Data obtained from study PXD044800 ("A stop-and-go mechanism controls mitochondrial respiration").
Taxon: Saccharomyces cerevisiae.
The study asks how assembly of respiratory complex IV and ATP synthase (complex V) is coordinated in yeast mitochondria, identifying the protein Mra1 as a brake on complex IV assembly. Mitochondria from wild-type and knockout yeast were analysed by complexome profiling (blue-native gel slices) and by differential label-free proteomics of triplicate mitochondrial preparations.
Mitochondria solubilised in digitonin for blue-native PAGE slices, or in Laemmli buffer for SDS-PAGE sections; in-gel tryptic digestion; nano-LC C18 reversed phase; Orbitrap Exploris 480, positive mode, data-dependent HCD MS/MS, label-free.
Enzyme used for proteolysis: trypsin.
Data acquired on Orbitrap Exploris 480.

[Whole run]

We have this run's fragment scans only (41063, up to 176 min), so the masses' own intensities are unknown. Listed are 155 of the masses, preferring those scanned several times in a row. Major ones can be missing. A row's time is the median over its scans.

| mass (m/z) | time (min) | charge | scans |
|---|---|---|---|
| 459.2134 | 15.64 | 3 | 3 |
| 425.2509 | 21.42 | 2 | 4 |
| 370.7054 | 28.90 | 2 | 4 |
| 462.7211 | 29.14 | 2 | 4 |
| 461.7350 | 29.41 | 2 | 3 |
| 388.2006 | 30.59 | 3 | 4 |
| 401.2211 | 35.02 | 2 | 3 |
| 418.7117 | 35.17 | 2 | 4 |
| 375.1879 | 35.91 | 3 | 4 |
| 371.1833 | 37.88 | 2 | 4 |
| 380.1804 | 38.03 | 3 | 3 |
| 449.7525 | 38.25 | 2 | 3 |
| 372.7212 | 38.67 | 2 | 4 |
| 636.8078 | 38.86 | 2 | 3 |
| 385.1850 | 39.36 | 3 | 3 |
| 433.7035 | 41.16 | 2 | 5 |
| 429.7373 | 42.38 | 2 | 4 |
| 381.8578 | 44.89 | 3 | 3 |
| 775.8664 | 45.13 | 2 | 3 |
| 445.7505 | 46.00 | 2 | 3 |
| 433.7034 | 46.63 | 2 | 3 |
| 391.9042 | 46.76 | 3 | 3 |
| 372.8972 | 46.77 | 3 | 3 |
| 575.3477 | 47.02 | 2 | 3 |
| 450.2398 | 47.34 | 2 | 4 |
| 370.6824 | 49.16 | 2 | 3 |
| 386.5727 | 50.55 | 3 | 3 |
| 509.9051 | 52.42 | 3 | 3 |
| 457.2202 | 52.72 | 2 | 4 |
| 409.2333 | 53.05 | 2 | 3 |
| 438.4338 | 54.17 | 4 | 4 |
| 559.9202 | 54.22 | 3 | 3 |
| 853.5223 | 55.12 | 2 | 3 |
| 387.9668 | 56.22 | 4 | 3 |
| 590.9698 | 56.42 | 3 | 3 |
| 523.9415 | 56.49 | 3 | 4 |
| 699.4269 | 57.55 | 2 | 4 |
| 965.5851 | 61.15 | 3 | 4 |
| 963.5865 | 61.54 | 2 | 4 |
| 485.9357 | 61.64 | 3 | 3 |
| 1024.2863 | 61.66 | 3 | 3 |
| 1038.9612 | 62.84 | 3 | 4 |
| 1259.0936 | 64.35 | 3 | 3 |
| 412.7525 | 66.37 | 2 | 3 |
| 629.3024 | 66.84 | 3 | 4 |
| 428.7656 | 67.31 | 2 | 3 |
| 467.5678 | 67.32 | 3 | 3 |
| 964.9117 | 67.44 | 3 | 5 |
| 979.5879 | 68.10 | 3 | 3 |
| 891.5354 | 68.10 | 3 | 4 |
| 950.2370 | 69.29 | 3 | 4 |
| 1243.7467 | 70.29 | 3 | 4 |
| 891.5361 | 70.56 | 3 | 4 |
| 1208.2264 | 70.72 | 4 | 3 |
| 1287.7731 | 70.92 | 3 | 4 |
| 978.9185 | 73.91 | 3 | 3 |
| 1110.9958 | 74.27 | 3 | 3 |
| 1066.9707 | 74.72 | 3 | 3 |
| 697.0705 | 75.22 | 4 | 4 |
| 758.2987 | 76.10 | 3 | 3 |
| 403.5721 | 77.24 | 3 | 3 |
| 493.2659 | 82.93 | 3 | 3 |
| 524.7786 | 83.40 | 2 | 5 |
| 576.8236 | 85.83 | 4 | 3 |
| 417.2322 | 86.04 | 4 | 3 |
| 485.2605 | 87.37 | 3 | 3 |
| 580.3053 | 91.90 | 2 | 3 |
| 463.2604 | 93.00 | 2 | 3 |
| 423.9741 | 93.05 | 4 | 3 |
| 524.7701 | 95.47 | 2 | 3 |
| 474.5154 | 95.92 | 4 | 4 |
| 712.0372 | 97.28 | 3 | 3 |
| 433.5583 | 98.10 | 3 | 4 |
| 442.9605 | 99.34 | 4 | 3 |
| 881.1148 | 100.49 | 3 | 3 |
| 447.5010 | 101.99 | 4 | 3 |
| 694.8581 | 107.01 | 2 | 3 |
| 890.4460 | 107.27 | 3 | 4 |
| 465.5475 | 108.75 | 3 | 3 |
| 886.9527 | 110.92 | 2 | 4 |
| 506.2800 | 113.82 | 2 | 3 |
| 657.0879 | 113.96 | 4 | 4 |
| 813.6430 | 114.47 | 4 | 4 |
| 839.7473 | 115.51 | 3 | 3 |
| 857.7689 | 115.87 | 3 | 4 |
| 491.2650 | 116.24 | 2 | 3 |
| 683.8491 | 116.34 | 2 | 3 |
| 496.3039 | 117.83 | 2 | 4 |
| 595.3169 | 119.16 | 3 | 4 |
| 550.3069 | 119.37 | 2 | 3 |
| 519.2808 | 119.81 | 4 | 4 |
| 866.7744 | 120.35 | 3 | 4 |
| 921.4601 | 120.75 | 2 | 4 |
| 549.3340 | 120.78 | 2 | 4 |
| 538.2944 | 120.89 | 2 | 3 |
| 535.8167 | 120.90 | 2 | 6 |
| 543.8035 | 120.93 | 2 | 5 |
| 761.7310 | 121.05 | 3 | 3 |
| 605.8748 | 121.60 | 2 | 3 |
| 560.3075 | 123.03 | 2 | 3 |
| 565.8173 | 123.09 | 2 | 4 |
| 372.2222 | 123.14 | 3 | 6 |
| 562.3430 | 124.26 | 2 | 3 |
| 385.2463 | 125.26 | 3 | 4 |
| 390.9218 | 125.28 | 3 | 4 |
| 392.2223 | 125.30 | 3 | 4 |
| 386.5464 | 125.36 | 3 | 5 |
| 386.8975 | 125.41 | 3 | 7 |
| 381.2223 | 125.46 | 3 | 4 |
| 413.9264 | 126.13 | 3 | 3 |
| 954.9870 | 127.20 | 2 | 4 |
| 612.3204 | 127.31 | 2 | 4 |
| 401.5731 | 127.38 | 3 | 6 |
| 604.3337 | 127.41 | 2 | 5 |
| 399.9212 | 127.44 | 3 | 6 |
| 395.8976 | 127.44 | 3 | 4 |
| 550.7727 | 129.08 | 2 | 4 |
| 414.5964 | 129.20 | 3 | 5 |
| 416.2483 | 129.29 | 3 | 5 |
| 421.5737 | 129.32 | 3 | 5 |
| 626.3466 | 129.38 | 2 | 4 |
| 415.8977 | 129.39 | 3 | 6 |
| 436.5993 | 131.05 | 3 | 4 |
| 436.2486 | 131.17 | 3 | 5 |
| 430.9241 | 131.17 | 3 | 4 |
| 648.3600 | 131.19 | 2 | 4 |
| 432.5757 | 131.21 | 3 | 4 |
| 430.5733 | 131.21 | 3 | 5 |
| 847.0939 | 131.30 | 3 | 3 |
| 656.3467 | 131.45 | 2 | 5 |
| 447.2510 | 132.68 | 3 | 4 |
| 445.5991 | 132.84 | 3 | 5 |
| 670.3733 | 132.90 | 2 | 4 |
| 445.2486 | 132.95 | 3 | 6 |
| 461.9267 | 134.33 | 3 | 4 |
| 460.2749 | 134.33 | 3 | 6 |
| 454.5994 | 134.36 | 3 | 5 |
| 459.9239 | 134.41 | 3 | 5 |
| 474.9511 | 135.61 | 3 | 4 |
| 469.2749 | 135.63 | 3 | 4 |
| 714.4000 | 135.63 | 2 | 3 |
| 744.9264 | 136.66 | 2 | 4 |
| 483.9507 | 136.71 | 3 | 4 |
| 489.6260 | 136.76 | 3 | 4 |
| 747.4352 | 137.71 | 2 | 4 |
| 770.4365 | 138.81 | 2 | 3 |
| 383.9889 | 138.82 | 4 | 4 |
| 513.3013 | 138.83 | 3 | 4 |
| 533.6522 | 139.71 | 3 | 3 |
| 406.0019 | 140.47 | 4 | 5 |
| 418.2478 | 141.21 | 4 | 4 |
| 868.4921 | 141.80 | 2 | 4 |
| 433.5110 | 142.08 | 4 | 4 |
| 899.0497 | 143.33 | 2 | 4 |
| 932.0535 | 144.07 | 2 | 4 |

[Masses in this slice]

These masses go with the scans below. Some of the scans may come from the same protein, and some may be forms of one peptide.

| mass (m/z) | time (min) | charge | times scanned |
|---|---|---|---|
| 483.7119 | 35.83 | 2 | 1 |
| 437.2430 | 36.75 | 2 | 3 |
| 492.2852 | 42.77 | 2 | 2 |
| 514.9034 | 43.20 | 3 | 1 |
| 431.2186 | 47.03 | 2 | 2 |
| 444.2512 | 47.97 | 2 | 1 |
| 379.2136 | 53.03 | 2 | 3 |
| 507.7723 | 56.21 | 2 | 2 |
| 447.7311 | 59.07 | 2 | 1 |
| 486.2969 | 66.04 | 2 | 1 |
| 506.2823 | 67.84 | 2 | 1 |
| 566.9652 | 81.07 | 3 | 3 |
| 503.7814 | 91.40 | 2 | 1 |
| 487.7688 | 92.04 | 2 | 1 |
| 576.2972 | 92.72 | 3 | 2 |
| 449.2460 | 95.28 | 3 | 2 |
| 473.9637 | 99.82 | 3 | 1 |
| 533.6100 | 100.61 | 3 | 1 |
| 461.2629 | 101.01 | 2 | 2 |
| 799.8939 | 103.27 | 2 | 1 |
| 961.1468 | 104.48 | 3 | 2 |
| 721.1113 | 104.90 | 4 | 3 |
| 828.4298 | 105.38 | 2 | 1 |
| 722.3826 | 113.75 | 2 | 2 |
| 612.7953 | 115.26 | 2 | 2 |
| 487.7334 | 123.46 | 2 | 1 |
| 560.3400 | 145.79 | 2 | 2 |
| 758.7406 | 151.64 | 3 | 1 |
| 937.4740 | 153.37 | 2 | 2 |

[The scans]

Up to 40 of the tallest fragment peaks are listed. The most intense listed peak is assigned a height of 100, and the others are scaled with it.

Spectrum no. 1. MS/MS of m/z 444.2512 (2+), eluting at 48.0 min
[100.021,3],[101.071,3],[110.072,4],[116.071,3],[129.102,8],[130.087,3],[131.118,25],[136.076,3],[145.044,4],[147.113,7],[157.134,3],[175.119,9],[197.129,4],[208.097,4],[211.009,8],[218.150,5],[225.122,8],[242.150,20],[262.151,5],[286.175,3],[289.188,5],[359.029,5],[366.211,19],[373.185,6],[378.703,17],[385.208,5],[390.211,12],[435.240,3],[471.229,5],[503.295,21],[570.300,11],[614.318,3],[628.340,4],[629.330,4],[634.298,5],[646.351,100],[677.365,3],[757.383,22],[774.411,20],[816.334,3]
Interpreted peaks:
- 175.119: y1
- 262.151: y2
- 390.211: y3
- 503.295: y4
- 646.351: y5
- 774.411: y6
- 242.150: b2
- 385.208: b3
- 373.185: y3-NH3
- 628.340: y5-H2O
- 629.330: y5-NH3
- 757.383: y6-NH3
- 378.703: y6-H2O++
- 225.122: b2-NH3
- 101.071: imm. Q
Sequence: LQE[Methyl]IQSR - 0.90
Source protein: Large ribosomal subunit protein mL58 (MRPL20, P22354) (or a close relative)

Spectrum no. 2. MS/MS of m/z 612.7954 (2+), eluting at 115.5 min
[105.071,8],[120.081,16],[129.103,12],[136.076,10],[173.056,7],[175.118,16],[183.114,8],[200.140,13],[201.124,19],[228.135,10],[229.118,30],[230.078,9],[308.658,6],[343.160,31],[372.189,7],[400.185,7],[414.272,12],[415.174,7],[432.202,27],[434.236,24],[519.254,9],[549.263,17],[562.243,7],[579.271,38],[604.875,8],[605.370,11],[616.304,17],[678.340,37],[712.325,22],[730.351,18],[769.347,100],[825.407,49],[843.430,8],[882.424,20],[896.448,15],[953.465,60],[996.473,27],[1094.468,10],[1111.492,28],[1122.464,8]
Interpreted peaks:
- 175.118: y1
- 434.236: y4
- 549.263: y5
- 712.325: y6
- 769.347: y7
- 882.424: y8
- 996.473: y9
- 1111.492: y10
- 229.118: b2
- 343.160: b3
- 1094.468: y10-NH3
- 201.124: a2
- 200.140: int. NL-CO
- 228.135: int. NL
- 230.078: int. DN
- 136.076: imm. Y
Sequence: IDNLGYDTASR - 0.99
Source protein: Mitochondrial phosphate carrier protein (MIR1, P23641)

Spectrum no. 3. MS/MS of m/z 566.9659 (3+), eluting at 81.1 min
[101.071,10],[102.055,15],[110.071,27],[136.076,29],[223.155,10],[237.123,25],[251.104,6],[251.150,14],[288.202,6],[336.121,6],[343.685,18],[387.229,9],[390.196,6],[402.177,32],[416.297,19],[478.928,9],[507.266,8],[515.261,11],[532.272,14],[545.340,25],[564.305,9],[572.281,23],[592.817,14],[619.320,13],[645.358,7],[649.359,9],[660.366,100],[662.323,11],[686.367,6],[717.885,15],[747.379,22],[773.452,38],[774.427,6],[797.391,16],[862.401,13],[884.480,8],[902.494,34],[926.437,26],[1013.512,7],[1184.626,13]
Interpreted peaks:
- 416.297: y3
- 545.340: y4
- 660.366: y5
- 773.452: y6
- 387.229: y6++
- 902.494: y7
- 564.305: y9++
- 1184.626: y10
- 592.817: y10++
- 649.359: y11++
- 717.885: y12++
- 478.928: y12+++
- 402.177: b3
- 515.261: b4
- 572.281: b5
- 797.391: b7
- 926.437: b8
- 884.480: y7-H2O
- 507.266: y8-NH3++
- 390.196: b7-H2O++
- 237.123: a2
- 223.155: int. HL-CO
- 251.150: int. HL
- 101.071: imm. Q
- 102.055: imm. E
- 110.071: imm. H
- 136.076: imm. Y
Sequence: TYHLGPQEIDEIRK - 0.99
Source protein: Large ribosomal subunit protein mL58 (MRPL20, P22354)

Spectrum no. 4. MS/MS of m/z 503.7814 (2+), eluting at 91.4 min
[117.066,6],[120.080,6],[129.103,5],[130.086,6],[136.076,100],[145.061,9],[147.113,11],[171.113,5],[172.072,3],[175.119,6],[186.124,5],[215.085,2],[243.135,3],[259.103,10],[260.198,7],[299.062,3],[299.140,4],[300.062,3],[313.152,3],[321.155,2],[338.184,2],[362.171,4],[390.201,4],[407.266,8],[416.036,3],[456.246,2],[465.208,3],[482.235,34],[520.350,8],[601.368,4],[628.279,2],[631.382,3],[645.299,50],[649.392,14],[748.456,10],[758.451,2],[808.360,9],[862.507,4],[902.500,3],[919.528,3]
Interpreted peaks:
- 147.113: y1
- 260.198: y2
- 407.266: y3
- 520.350: y4
- 649.392: y5
- 748.456: y6
- 862.507: y7
- 919.528: y8
- 145.061: b2
- 259.103: b3
- 129.103: y1-H2O
- 130.086: y1-NH3
- 631.382: y5-H2O
- 902.500: y8-NH3
- 117.066: a2
- 390.201: int. ELF
- 456.246: int. NVEL
- 120.080: imm. F
Sequence: SGNVELFIK - 0.99
Source protein: Mitochondrial translation factor ATP22 (ATP22, P50273)

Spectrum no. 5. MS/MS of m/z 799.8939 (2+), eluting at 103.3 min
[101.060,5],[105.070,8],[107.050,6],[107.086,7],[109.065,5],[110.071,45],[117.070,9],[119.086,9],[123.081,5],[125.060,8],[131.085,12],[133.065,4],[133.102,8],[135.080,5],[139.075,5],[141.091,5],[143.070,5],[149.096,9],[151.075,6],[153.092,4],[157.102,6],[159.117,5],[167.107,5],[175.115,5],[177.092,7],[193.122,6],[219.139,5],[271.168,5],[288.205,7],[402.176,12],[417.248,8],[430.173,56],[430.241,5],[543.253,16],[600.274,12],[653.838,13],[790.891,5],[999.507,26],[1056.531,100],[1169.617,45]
Interpreted peaks:
- 175.115: y1
- 288.205: y2
- 417.248: y3
- 999.507: y8
- 1056.531: y9
- 1169.617: y10
- 653.838: y11++
- 430.173: b3
- 543.253: b4
- 600.274: b5
- 402.176: a3
- 790.891: precursor-H2O++
- 110.071: imm. H
Sequence: [Formyl]-TYHLGPQEIDEIR - 0.80; else T[Formyl]YHLGPQEIDEIR - 0.10
Too few site-determining ions to place the modification firmly.
Source protein: Large ribosomal subunit protein mL58 (MRPL20, P22354)

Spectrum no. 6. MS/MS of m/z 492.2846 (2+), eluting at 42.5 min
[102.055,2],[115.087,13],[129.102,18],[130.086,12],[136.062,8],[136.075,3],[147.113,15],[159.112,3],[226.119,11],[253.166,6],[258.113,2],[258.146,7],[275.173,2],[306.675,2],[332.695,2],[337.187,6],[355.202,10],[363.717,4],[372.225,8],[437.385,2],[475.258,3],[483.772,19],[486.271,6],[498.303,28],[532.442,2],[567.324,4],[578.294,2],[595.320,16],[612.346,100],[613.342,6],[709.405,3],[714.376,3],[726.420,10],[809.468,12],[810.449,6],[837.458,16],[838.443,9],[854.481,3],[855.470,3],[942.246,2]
Interpreted peaks:
- 147.113: y1
- 275.173: y2
- 372.225: y3
- 486.271: y4
- 714.376: y6
- 498.303: b4
- 612.346: b5
- 306.675: b5++
- 709.405: b6
- 355.202: b6++
- 837.458: b7
- 129.102: y1-H2O
- 130.086: y1-NH3
- 258.146: y2-NH3
- 253.166: b2-NH3
- 595.320: b5-NH3
- 483.772: precursor-NH3++
- 226.119: int. PQ
Sequence: LRLDNPQK - 0.99
Source protein: Large ribosomal subunit protein mL58 (MRPL20, P22354)

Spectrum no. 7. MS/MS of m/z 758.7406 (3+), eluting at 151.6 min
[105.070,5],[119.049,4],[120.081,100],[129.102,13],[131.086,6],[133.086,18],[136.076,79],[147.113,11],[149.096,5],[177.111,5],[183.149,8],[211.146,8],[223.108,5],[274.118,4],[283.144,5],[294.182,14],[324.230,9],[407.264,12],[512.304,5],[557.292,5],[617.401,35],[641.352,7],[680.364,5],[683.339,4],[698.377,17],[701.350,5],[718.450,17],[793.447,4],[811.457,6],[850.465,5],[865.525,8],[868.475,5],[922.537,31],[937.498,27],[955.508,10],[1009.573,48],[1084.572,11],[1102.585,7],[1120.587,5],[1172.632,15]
Interpreted peaks:
- 147.113: y1
- 294.182: y2
- 407.264: y3
- 617.401: y5
- 718.450: y6
- 865.525: y7
- 922.537: y8
- 1009.573: y9
- 1172.632: y10
- 512.304: b4
- 641.352: b5
- 698.377: b6
- 811.457: b7
- 868.475: b8
- 955.508: b9
- 1102.585: b10
- 129.102: y1-H2O
- 680.364: b6-H2O
- 793.447: b7-H2O
- 850.465: b8-H2O
- 937.498: b9-H2O
- 1084.572: b10-H2O
- 183.149: int. PI-CO
- 211.146: int. PI
- 324.230: int. PIL
- 120.081: imm. F
- 136.076: imm. Y
Sequence: [Formyl]-ILKEEGIGSFYSGFTPILFK - 0.85
Source protein: Mitochondrial phosphate carrier protein (MIR1, P23641)

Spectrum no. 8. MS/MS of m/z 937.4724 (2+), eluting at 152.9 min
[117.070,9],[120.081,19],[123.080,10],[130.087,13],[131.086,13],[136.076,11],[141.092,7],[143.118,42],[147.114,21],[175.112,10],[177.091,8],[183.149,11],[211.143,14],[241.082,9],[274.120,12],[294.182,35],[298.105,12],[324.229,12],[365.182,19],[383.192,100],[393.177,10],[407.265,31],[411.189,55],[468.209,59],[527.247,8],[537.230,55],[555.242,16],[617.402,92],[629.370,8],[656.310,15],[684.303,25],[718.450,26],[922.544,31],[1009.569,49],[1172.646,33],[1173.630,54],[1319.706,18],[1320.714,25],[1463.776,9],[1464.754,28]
Compared with scan 7, this peptide measures about 400.27 Da lighter. Shared peaks include scan 7's y1, y2, y3, y5, y6, y8, y9 and y10. Shifted by that mass: that scan's b5 to 241.082 (b2 here), b6 to 298.105 (b3 here), b7 to 411.189 (b4 here), b8 to 468.209 (b5 here), b9 to 555.242 (b6 here).
Interpreted peaks:
- 147.114: y1
- 294.182: y2
- 407.265: y3
- 617.402: y5
- 718.450: y6
- 922.544: y8
- 1009.569: y9
- 1172.646: y10
- 1319.706: y11
- 1463.776: y13
- 241.082: b2
- 298.105: b3
- 411.189: b4
- 468.209: b5
- 555.242: b6
- 130.087: y1-NH3
- 393.177: b4-H2O
- 537.230: b6-H2O
- 684.303: b7-H2O
- 383.192: a4
- 527.247: a6
- 183.149: int. PI-CO
- 211.143: int. PI
- 324.229: int. PIL
- 120.081: imm. F
- 136.076: imm. Y
- 1320.714: y11 13C
Sequence: [Glu->pyro-Glu]-EEGIGSFYSGFTPILFK - 0.75
Source protein: Mitochondrial phosphate carrier protein (MIR1, P23641), if the peptide is right

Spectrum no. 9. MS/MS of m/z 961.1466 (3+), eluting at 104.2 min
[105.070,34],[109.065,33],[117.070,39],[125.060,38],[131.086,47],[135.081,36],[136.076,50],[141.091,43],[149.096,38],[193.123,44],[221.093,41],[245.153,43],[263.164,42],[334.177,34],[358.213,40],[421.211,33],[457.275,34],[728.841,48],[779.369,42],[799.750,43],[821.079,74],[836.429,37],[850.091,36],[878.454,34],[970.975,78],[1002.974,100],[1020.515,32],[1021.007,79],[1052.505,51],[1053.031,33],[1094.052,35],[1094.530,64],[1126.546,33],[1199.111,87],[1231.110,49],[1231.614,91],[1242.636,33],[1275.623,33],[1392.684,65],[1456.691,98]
Interpreted peaks:
- 779.369: y6
- 878.454: y7
- 1456.691: y12
- 728.841: y12++
- 1002.974: y17++
- 1052.505: y18++
- 1231.110: y21++
- 850.091: y22+++
- 221.093: b2
- 334.177: b3
- 421.211: b4
- 1126.546: y9-NH3
- 1392.684: y12-CH4SO
- 970.975: y17-CH4SO++
- 1020.515: y18-CH4SO++
- 1199.111: y21-CH4SO++
- 358.213: int. PLF
- 136.076: imm. Y
- 1231.614: y21++ 13C
Sequence: YGISPLFVSM[Oxidation]VSKPSEQHVQIM[Oxidation]ESR - 0.90
Source protein: Large ribosomal subunit protein mL58 (MRPL20, P22354)

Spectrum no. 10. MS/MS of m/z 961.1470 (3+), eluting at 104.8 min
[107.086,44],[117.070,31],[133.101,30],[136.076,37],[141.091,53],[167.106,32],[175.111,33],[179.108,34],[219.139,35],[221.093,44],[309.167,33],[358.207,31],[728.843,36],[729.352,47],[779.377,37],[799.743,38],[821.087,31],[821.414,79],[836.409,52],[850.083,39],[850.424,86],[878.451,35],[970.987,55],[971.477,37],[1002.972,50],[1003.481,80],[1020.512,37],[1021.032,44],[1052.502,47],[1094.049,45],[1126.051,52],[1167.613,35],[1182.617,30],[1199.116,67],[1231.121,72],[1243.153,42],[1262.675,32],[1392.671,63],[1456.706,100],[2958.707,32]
The same precursor as scan 9. Shared peaks include scan 9's b2, y6, y7, y12, y12++, y17++, y18++ and y21++.
Interpreted peaks:
- 779.377: y6
- 878.451: y7
- 1456.706: y12
- 728.843: y12++
- 836.409: y14++
- 1002.972: y17++
- 1052.502: y18++
- 1126.051: y19++
- 1231.121: y21++
- 221.093: b2
- 970.987: y17-CH4SO++
- 1020.512: y18-CH4SO++
- 1094.049: y19-CH4SO++
- 1199.116: y21-CH4SO++
- 136.076: imm. Y
- 1003.481: y17++ 13C
Sequence: YGISPLFVSM[Oxidation]VSKPSEQHVQIM[Oxidation]ESR - 0.90
Source protein: Large ribosomal subunit protein mL58 (MRPL20, P22354)

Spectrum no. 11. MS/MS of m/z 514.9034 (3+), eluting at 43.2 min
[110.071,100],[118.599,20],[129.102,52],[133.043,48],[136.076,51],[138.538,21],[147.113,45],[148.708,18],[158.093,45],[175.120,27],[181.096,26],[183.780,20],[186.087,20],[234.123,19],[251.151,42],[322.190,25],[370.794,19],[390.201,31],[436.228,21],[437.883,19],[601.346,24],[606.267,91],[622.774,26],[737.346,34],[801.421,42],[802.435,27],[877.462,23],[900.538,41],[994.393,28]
Interpreted peaks:
- 147.113: y1
- 390.201: y3
- 606.267: y5
- 994.393: y8
- 622.774: y10++
- 186.087: b2
- 436.228: b4
- 129.102: y1-H2O
- 158.093: a2
- 251.151: int. LH
- 322.190: int. ALH
- 110.071: imm. H
- 133.043: imm. C(cam)
Sequence: NALHINNC[Carbamidomethyl]SENEK - 0.99
Source protein: Mitochondrial translation factor ATP22 (ATP22, P50273)

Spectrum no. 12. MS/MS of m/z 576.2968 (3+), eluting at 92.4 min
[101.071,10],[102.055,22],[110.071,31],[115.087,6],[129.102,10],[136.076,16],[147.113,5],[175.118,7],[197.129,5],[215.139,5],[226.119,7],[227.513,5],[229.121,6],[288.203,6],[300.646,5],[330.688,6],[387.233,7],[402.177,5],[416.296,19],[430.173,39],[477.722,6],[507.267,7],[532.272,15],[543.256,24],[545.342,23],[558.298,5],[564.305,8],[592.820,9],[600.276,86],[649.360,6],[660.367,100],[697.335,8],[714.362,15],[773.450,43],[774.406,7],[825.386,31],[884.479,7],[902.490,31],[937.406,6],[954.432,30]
Compared with scan 3, the neutral mass is about 27.99 Da heavier. The peaks in common include scan 3's y4, y5, y6, y6++, y7, y9++, y10++ and y11++. Shifted by that mass: scan 3's b3 to 430.173, b4 to 543.256, b5 to 600.276, b7 to 825.386, b8 to 954.432.
Interpreted peaks:
- 147.113: y1
- 416.296: y3
- 545.342: y4
- 660.367: y5
- 330.688: y5++
- 773.450: y6
- 387.233: y6++
- 902.490: y7
- 564.305: y9++
- 592.820: y10++
- 649.360: y11++
- 430.173: b3
- 543.256: b4
- 600.276: b5
- 300.646: b5++
- 697.335: b6
- 825.386: b7
- 954.432: b8
- 477.722: b8++
- 129.102: y1-H2O
- 884.479: y7-H2O
- 507.267: y8-NH3++
- 937.406: b8-NH3
- 102.055: a1
- 402.177: a3
- 226.119: int. PQ
- 101.071: imm. Q
- 110.071: imm. H
- 136.076: imm. Y
Sequence: [Formyl]-TYHLGPQEIDEIRK - 0.85
Source protein: Large ribosomal subunit protein mL58 (MRPL20, P22354)

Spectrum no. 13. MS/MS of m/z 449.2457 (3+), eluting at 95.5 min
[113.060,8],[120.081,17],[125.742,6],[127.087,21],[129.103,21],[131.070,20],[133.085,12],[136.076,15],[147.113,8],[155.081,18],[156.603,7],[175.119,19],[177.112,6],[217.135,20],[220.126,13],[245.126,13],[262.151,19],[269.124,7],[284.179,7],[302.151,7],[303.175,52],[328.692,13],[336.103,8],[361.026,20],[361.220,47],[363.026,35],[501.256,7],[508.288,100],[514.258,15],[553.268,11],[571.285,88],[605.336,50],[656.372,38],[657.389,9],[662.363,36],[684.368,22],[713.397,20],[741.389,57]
Interpreted peaks:
- 175.119: y1
- 262.151: y2
- 361.220: y3
- 508.288: y4
- 605.336: y5
- 303.175: y5++
- 662.363: y6
- 514.258: b4
- 571.285: b5
- 684.368: b6
- 741.389: b7
- 245.126: y2-NH3
- 269.124: b2-NH3
- 553.268: b5-H2O
- 656.372: a6
- 713.397: a7
- 127.087: int. GP-CO
- 155.081: int. GP
- 302.151: int. GPF
- 120.081: imm. F
Sequence: ERLDGLGPFVSR - 0.99
Source protein: 4-hydroxybenzoate polyprenyltransferase, mitochondrial (COQ2, P32378)

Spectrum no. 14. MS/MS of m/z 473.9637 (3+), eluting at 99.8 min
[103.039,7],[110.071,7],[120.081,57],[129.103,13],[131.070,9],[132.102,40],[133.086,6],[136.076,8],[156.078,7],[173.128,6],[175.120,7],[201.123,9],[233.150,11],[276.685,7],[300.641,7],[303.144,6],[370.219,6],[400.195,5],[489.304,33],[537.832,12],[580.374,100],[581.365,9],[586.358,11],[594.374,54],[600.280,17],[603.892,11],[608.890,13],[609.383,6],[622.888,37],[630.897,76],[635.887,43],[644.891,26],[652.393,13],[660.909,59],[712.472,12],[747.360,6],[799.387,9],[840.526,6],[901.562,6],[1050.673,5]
Interpreted peaks:
- 132.102: y1
- 233.150: y2
- 712.472: y6
- 840.526: y7
- 1050.673: y9
- 603.892: y10++
- 660.909: y11++
- 370.219: b3
- 489.304: b8++
- 537.832: b9++
- 594.374: b10++
- 644.891: b11++
- 652.393: y11-NH3++
- 635.887: b11-H2O++
Sequence: VNRPIQLRPITL - 0.99
Source protein: Cytochrome B pre-mRNA-processing protein 2 (CBP2, P03874)

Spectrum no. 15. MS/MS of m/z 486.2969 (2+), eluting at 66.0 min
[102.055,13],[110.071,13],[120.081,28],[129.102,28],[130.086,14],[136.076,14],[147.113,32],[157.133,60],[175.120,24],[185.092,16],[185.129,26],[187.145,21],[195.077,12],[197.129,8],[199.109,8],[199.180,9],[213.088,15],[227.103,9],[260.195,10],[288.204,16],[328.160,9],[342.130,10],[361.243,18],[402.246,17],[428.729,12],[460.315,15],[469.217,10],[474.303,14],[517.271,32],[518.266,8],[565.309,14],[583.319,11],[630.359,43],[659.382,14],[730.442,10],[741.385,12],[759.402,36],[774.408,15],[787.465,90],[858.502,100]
Interpreted peaks:
- 147.113: y1
- 260.195: y2
- 361.243: y3
- 460.315: y4
- 730.442: y7
- 787.465: y8
- 858.502: y9
- 185.129: b2
- 129.102: y1-H2O
- 130.086: y1-NH3
- 157.133: a2
- 328.160: int. GGNV
Sequence: IAGGNVVTLK - 0.99
Source protein: Cytochrome B pre-mRNA-processing protein 2 (CBP2, P03874)

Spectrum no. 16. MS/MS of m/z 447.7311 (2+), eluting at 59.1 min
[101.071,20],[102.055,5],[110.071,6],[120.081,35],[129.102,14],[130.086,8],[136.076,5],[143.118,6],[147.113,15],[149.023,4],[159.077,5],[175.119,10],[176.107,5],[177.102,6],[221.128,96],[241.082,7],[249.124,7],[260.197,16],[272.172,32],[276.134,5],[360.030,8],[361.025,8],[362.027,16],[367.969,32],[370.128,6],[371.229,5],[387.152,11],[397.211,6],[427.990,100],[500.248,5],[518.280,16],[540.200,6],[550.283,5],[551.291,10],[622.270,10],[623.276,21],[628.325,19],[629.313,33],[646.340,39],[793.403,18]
Interpreted peaks:
- 147.113: y1
- 260.197: y2
- 518.280: y4
- 646.340: y5
- 793.403: y6
- 397.211: y6++
- 249.124: b2
- 129.102: y1-H2O
- 130.086: y1-NH3
- 371.229: y3-H2O
- 628.325: y5-H2O
- 629.313: y5-NH3
- 221.128: a2
- 276.134: int. FQ
- 387.152: int. QEE
- 101.071: imm. Q
- 102.055: imm. E
- 120.081: imm. F
Sequence: TFQEELK - 0.99
Source protein: Mitochondrial translation factor ATP22 (ATP22, P50273)

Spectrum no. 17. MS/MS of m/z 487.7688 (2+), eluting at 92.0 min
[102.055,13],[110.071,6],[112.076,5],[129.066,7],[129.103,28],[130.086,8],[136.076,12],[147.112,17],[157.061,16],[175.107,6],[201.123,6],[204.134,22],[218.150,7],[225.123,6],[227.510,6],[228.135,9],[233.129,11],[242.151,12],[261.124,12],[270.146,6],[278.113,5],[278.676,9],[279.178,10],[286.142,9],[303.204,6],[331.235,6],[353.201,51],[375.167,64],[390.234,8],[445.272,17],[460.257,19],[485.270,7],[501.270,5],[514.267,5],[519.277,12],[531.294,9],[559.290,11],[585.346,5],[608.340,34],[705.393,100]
Interpreted peaks:
- 147.112: y1
- 218.150: y2
- 331.235: y3
- 445.272: y4
- 608.340: y5
- 705.393: y6
- 353.201: y6++
- 157.061: b1
- 270.146: b2
- 129.103: y1-H2O
- 130.086: y1-NH3
- 201.123: y2-NH3
- 129.066: a1
- 242.151: a2
- 228.135: int. NI
- 233.129: int. PY-CO
- 261.124: int. PY
- 278.113: int. YN
- 375.167: int. PYN
- 559.290: int. PYNIA
- 136.076: imm. Y
Sequence: [Formyl]-QIPYNIAK - 0.90
Source protein: Mitochondrial phosphate carrier protein (MIR1, P23641)

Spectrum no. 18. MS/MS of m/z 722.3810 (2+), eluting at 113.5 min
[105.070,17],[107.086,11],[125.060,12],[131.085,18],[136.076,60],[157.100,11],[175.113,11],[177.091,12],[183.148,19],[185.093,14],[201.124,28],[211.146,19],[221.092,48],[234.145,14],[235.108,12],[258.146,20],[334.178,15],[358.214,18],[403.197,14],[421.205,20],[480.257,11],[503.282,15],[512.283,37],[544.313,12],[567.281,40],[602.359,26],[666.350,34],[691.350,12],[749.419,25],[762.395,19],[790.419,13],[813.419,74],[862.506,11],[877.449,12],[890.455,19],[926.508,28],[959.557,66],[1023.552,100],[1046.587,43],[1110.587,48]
Against scan 9, this peptide measures about 1437.67 Da lighter. Recurring here: that scan's b2, b3 and b4. Moved by the same mass, divided by the ion's charge: that scan's y21++ to 512.283 (y9++ here).
Interpreted peaks:
- 234.145: y2
- 567.281: y5
- 666.350: y6
- 813.419: y7
- 926.508: y8
- 1023.552: y9
- 512.283: y9++
- 1110.587: y10
- 221.092: b2
- 334.178: b3
- 421.205: b4
- 749.419: y7-CH4SO
- 862.506: y8-CH4SO
- 959.557: y9-CH4SO
- 503.282: y9-H2O++
- 1046.587: y10-CH4SO
- 403.197: b4-H2O
- 183.148: int. PL-CO
- 185.093: int. SP
- 201.124: int. IS
- 211.146: int. PL
- 258.146: int. GIS
- 358.214: int. PLF
- 544.313: int. PLFVS
- 691.350: int. PLFVSM[Oxidation]
- 136.076: imm. Y
Sequence: YGISPLFVSM[Oxidation]VSK - 0.99
Source protein: Large ribosomal subunit protein mL58 (MRPL20, P22354)

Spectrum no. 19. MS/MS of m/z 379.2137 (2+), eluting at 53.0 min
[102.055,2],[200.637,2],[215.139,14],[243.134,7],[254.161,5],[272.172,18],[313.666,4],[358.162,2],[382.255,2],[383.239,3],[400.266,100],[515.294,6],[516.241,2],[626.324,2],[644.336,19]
Interpreted peaks:
- 515.294: y5
- 644.336: y6
- 243.134: b2
- 626.324: y6-H2O
- 313.666: y6-H2O++
- 215.139: a2
- 102.055: imm. E
Sequence: IEPGSVR - 0.50
Source protein: Ribosome biogenesis protein SLX9 (SLX9, P53251), if the peptide is right

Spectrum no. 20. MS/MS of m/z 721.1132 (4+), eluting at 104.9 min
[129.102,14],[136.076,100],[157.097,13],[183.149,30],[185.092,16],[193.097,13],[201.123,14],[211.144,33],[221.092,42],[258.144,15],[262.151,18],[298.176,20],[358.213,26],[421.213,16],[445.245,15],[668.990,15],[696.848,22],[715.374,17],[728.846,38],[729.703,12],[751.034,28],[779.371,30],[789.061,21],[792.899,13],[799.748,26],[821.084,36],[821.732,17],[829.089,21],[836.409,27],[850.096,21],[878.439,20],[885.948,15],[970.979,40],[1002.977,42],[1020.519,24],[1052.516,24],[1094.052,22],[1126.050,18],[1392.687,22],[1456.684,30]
The same neutral mass as scan 10, in a different charge state and at about the same time. The peaks in common include that scan's y6, y7, y12, y12++, y14++, y17++, y18++ and y19++.
Interpreted peaks:
- 262.151: y2
- 779.371: y6
- 878.439: y7
- 1456.684: y12
- 728.846: y12++
- 792.899: y13++
- 836.409: y14++
- 885.948: y15++
- 1002.977: y17++
- 668.990: y17+++
- 1052.516: y18++
- 1126.050: y19++
- 751.034: y19+++
- 821.084: y21+++
- 850.096: y22+++
- 221.092: b2
- 421.213: b4
- 715.374: y6-CH4SO
- 1392.687: y12-CH4SO
- 696.848: y12-CH4SO++
- 970.979: y17-CH4SO++
- 1020.519: y18-CH4SO++
- 1094.052: y19-CH4SO++
- 193.097: a2
- 157.097: int. SP-CO
- 183.149: int. PL-CO
- 185.092: int. SP
- 201.123: int. IS
- 211.144: int. PL
- 258.144: int. GIS
- 298.176: int. ISP
- 358.213: int. PLF
- 445.245: int. SPLF
- 136.076: imm. Y
Sequence: YGISPLFVSM[Oxidation]VSKPSEQHVQIM[Oxidation]ESR - 0.99
Source protein: Large ribosomal subunit protein mL58 (MRPL20, P22354)

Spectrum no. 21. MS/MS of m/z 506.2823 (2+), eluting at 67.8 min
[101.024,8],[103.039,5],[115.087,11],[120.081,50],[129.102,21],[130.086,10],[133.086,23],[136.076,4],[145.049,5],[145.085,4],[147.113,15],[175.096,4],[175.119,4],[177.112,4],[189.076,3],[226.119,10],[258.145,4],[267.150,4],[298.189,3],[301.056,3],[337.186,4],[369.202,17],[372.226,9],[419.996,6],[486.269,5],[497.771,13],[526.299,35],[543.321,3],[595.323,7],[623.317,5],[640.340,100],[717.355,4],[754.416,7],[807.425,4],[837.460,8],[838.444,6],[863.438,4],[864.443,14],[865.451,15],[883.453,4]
Against scan 6, this peptide measures about 28.00 Da heavier. Recurring here: that scan's y1, y3 and y4. Shifted by that mass, divided by the ion's charge: scan 6's b4 to 526.299, b5 to 640.340, b6++ to 369.202, b7 to 865.451.
Interpreted peaks:
- 147.113: y1
- 372.226: y3
- 486.269: y4
- 298.189: b2
- 526.299: b4
- 640.340: b5
- 369.202: b6++
- 865.451: b7
- 129.102: y1-H2O
- 130.086: y1-NH3
- 258.145: y2-NH3
- 623.317: b5-NH3
- 837.460: a7
- 497.771: precursor-NH3++
- 226.119: int. PQ
Sequence: [Formyl]-LRLDNPQK - 0.80
Source protein: Large ribosomal subunit protein mL58 (MRPL20, P22354), if the peptide is right

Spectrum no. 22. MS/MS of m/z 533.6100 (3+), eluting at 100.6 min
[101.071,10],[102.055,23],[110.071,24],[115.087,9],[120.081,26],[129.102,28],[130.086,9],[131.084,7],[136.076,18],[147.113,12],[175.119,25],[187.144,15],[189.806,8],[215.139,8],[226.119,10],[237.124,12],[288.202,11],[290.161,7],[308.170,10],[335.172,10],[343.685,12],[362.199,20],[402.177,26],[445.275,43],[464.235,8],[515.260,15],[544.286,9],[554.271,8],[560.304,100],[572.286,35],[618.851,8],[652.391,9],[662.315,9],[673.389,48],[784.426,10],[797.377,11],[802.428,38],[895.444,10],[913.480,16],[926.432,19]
Interpreted peaks: no ion series assigned
Sequence: no reliable match

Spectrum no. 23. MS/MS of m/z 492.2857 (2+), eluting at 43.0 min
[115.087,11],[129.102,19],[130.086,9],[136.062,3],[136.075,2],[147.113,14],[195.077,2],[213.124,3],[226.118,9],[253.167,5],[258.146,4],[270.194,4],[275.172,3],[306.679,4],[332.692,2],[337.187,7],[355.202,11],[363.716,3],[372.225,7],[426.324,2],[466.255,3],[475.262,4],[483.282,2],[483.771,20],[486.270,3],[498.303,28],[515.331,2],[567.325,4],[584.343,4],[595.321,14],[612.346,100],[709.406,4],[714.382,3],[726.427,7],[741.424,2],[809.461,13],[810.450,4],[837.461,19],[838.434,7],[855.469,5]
The same precursor as scan 6. The peaks in common include scan 6's b6, b6++, b7, y1, y2, y3, y4 and y6.
Interpreted peaks:
- 147.113: y1
- 275.172: y2
- 372.225: y3
- 486.270: y4
- 714.382: y6
- 270.194: b2
- 498.303: b4
- 612.346: b5
- 306.679: b5++
- 709.406: b6
- 355.202: b6++
- 837.461: b7
- 129.102: y1-H2O
- 130.086: y1-NH3
- 258.146: y2-NH3
- 253.167: b2-NH3
- 595.321: b5-NH3
- 809.461: a7
- 483.282: precursor-H2O++
- 483.771: precursor-NH3++
- 226.118: int. PQ
Sequence: LRLDNPQK - 0.99
Source protein: Large ribosomal subunit protein mL58 (MRPL20, P22354)

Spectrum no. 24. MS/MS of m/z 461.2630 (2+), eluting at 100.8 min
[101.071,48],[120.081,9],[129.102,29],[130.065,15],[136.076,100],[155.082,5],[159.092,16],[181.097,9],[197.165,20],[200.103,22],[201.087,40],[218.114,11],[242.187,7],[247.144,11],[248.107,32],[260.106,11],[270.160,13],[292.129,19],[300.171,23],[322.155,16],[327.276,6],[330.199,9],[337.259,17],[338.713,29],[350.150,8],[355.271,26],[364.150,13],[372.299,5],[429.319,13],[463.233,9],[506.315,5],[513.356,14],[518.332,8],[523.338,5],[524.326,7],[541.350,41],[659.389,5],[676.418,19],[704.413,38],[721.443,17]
Interpreted peaks:
- 218.114: y2
- 242.187: b2
- 355.271: b3
- 541.350: b4
- 704.413: b5
- 200.103: y2-H2O
- 201.087: y2-NH3
- 364.150: y3-NH3
- 337.259: b3-H2O
- 523.338: b4-H2O
- 524.326: b4-NH3
- 327.276: a3
- 513.356: a4
- 676.418: a5
- 292.129: int. YQ
- 300.171: int. LW
- 322.155: int. WY-CO
- 350.150: int. WY
- 463.233: int. LWY
- 101.071: imm. Q
- 136.076: imm. Y
- 159.092: imm. W
Sequence: KLLWYQA - 0.95
Source protein: Large ribosomal subunit protein mL58 (MRPL20, P22354)

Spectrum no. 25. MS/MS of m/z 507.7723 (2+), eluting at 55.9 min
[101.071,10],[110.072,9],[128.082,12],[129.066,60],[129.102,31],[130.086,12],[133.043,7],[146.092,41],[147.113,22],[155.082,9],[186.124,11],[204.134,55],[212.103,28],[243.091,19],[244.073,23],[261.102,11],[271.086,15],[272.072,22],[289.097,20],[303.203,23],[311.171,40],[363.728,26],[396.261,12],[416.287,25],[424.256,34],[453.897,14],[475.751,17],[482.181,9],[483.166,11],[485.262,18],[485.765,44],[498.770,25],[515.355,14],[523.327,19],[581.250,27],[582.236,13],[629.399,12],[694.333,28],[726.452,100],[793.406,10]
Interpreted peaks:
- 147.113: y1
- 204.134: y2
- 303.203: y3
- 416.287: y4
- 515.355: y5
- 629.399: y6
- 726.452: y7
- 363.728: y7++
- 289.097: b2
- 129.102: y1-H2O
- 130.086: y1-NH3
- 186.124: y2-H2O
- 271.086: b2-H2O
- 272.072: b2-NH3
- 482.181: b4-H2O
- 483.166: b4-NH3
- 581.250: b5-H2O
- 582.236: b5-NH3
- 694.333: b6-H2O
- 793.406: b7-H2O
- 101.071: a1
- 261.102: a2
- 498.770: precursor-H2O++
- 212.103: int. PN
- 311.171: int. PNV
- 424.256: int. PNVL
- 523.327: int. PNVLV
- 133.043: imm. C(cam)
Sequence: QC[Carbamidomethyl]PNVLVGK - 0.99
Source protein: Large ribosomal subunit protein mL58 (MRPL20, P22354)

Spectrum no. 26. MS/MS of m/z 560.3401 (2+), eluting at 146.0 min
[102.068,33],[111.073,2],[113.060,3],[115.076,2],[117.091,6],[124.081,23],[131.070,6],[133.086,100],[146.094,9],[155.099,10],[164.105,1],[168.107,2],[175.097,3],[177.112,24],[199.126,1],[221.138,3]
Interpreted peaks: no ion series assigned
Sequence: unknown

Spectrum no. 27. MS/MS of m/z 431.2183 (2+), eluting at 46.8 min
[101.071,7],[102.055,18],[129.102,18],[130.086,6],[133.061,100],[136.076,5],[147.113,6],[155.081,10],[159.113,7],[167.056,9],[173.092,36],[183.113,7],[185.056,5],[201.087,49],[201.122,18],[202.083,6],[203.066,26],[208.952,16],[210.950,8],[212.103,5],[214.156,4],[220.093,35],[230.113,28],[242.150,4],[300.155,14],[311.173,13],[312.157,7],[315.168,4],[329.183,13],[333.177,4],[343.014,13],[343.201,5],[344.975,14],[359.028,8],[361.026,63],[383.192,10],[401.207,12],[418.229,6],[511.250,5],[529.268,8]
Interpreted peaks:
- 133.061: y1
- 220.093: y2
- 333.177: y3
- 173.092: b2
- 202.083: y2-H2O
- 203.066: y2-NH3
- 315.168: y3-H2O
- 155.081: b2-H2O
- 383.192: b4-NH3
- 511.250: b5-H2O
- 102.055: imm. E
Sequence: TANLEISN - 0.98
Source protein: Separin (ESP1, Q03018)

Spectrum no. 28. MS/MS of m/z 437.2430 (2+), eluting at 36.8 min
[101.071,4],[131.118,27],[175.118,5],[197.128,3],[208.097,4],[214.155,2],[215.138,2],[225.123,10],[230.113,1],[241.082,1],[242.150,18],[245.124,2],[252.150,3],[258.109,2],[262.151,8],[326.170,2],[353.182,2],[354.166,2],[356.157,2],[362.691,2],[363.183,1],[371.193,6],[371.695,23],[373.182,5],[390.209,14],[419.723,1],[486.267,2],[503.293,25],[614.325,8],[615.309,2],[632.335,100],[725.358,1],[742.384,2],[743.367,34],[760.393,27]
Compared with scan 1, this peptide measures about 14.02 Da lighter. The peaks in common include that scan's b2, y1, y2, y3 and y4. Moved by the same mass: scan 1's b3 to 371.193, y5 to 632.335, y6 to 760.393.
Interpreted peaks:
- 175.118: y1
- 262.151: y2
- 390.209: y3
- 503.293: y4
- 252.150: y4++
- 632.335: y5
- 760.393: y6
- 242.150: b2
- 371.193: b3
- 245.124: y2-NH3
- 373.182: y3-NH3
- 486.267: y4-NH3
- 614.325: y5-H2O
- 615.309: y5-NH3
- 742.384: y6-H2O
- 743.367: y6-NH3
- 371.695: y6-H2O++
- 225.123: b2-NH3
- 353.182: b3-H2O
- 354.166: b3-NH3
- 214.155: a2
- 230.113: int. QE-CO
- 258.109: int. QE
- 101.071: imm. Q
Sequence: LQEIQSR - 0.99
Source protein: Large ribosomal subunit protein mL58 (MRPL20, P22354) (or a close relative)

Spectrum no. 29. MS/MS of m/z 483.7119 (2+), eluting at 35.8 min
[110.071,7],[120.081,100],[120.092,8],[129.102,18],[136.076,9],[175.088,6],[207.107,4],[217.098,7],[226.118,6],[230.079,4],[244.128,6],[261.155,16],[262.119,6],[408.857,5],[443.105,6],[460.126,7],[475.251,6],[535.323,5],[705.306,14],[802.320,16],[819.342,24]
Interpreted peaks:
- 261.155: y2
- 475.251: y4
- 705.306: y6
- 819.342: y7
- 262.119: b2
- 129.102: y1-H2O
- 244.128: y2-NH3
- 802.320: y7-NH3
- 230.079: int. ND
- 120.081: imm. F
Sequence: FNDDDVNK - 0.98
Source protein: Mitochondrial translation factor ATP22 (ATP22, P50273)

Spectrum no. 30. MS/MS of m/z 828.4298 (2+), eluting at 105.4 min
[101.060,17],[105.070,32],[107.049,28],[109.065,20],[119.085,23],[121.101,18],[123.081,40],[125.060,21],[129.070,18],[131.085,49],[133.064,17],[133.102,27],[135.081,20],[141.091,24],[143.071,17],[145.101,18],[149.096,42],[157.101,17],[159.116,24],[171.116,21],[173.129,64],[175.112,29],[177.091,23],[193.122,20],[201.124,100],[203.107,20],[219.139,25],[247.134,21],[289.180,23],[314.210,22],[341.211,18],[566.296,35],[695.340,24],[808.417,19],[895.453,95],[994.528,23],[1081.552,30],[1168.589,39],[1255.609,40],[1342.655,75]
Interpreted peaks:
- 566.296: y5
- 695.340: y6
- 808.417: y7
- 895.453: y8
- 994.528: y9
- 1081.552: y10
- 1168.589: y11
- 1255.609: y12
- 1342.655: y13
- 201.124: b2
- 314.210: b3
- 173.129: a2
Sequence: SLLSSSSVSLESGQFK - 0.99
Source protein: Mitochondrial translation factor ATP22 (ATP22, P50273)

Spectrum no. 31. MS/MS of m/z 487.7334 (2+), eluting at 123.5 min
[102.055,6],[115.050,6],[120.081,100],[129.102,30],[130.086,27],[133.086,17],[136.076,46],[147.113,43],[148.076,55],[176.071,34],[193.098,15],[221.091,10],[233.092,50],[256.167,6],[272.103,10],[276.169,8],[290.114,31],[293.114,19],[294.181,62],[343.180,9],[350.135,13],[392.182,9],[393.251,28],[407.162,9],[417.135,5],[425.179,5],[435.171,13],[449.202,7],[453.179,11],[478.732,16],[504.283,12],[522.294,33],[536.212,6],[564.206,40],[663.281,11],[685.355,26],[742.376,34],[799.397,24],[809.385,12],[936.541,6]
Interpreted peaks:
- 147.113: y1
- 294.181: y2
- 393.251: y3
- 522.294: y4
- 685.355: y5
- 343.180: y5++
- 742.376: y6
- 799.397: y7
- 176.071: b1
- 233.092: b2
- 290.114: b3
- 453.179: b4
- 129.102: y1-H2O
- 130.086: y1-NH3
- 276.169: y2-H2O
- 504.283: y4-H2O
- 272.103: b3-H2O
- 435.171: b4-H2O
- 564.206: b5-H2O
- 663.281: b6-H2O
- 148.076: a1
- 425.179: a4
- 478.732: precursor-H2O++
- 115.050: int. GG
- 193.098: int. GY-CO
- 221.091: int. GY
- 293.114: int. YE
- 350.135: int. GYE
- 392.182: int. YEV
- 449.202: int. GYEV
- 102.055: imm. E
- 120.081: imm. F
- 136.076: imm. Y
Sequence: [Formyl]-FGGYEVFK - 0.90
Source protein: Mitochondrial phosphate carrier protein (MIR1, P23641)

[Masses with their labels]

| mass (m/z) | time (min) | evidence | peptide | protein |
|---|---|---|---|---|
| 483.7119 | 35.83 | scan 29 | FNDDDVNK | ATP22 |
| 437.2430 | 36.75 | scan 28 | LQEIQSR | MRPL20 (or a close relative) |
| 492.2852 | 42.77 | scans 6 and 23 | LRLDNPQK | MRPL20 |
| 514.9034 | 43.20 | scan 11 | NALHINNC[Carbamidomethyl]SENEK | ATP22 |
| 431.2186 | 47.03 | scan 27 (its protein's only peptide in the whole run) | TANLEISN | ESP1 (rests on one peptide) |
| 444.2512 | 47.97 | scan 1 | LQE[Methyl]IQSR | MRPL20 (or a close relative) |
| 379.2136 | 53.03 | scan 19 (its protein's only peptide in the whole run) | IEPGSVR (uncertain) | SLX9, if the peptide is right (rests on one peptide) |
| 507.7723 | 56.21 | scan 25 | QC[Carbamidomethyl]PNVLVGK | MRPL20 |
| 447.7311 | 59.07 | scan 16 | TFQEELK | ATP22 |
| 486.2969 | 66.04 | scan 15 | IAGGNVVTLK | CBP2 |
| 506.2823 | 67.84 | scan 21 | [Formyl]-LRLDNPQK (uncertain) | MRPL20, if the peptide is right |
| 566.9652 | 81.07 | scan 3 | TYHLGPQEIDEIRK | MRPL20 |
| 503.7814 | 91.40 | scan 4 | SGNVELFIK | ATP22 |
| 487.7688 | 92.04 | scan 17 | [Formyl]-QIPYNIAK | MIR1 |
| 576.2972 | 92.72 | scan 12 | [Formyl]-TYHLGPQEIDEIRK | MRPL20 |
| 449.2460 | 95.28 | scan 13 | ERLDGLGPFVSR | COQ2 |
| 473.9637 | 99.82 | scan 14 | VNRPIQLRPITL | CBP2 |
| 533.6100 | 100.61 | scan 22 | unassigned | - |
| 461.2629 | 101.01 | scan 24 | KLLWYQA | MRPL20 |
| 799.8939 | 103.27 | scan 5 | [Formyl]-TYHLGPQEIDEIR (site uncertain) | MRPL20 |
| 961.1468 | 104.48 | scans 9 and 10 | YGISPLFVSM[Oxidation]VSKPSEQHVQIM[Oxidation]ESR | MRPL20 |
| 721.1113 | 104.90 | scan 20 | YGISPLFVSM[Oxidation]VSKPSEQHVQIM[Oxidation]ESR | MRPL20 |
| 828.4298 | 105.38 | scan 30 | SLLSSSSVSLESGQFK | ATP22 |
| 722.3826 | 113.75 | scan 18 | YGISPLFVSM[Oxidation]VSK | MRPL20 |
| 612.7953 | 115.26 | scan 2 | IDNLGYDTASR | MIR1 |
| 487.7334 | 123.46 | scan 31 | [Formyl]-FGGYEVFK | MIR1 |
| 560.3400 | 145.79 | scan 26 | unassigned | - |
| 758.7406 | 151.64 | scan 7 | [Formyl]-ILKEEGIGSFYSGFTPILFK | MIR1 |
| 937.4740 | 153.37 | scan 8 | [Glu->pyro-Glu]-EEGIGSFYSGFTPILFK (uncertain) | MIR1, if the peptide is right |

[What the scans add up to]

- Scans 1, 3, 5, 6, 9, 10, 12, 18, 20, 23, 24, 25 and 28: 8 peptides of Large ribosomal subunit protein mL58 (MRPL20, P22354). These scans cover residues 96-104, 111-132, 142-173 and 189-195 of its 195 residues. 1 of the peptides could also come from a close relative. Scan 21 may belong here too.
- Scans 2, 7, 17 and 31: 4 peptides of Mitochondrial phosphate carrier protein (MIR1, P23641). These scans cover residues 91-98, 102-112 and 160-187 of its 311 residues. Scan 8 may belong here too.
- Scans 4, 11, 16, 29 and 30: 5 peptides of Mitochondrial translation factor ATP22 (ATP22, P50273). These scans cover residues 112-124, 292-307, 455-470 and 664-671 of its 684 residues.
- Scans 14 and 15: 2 peptides of Cytochrome B pre-mRNA-processing protein 2 (CBP2, P03874). These scans cover residues 277-286 and 524-535 of its 630 residues.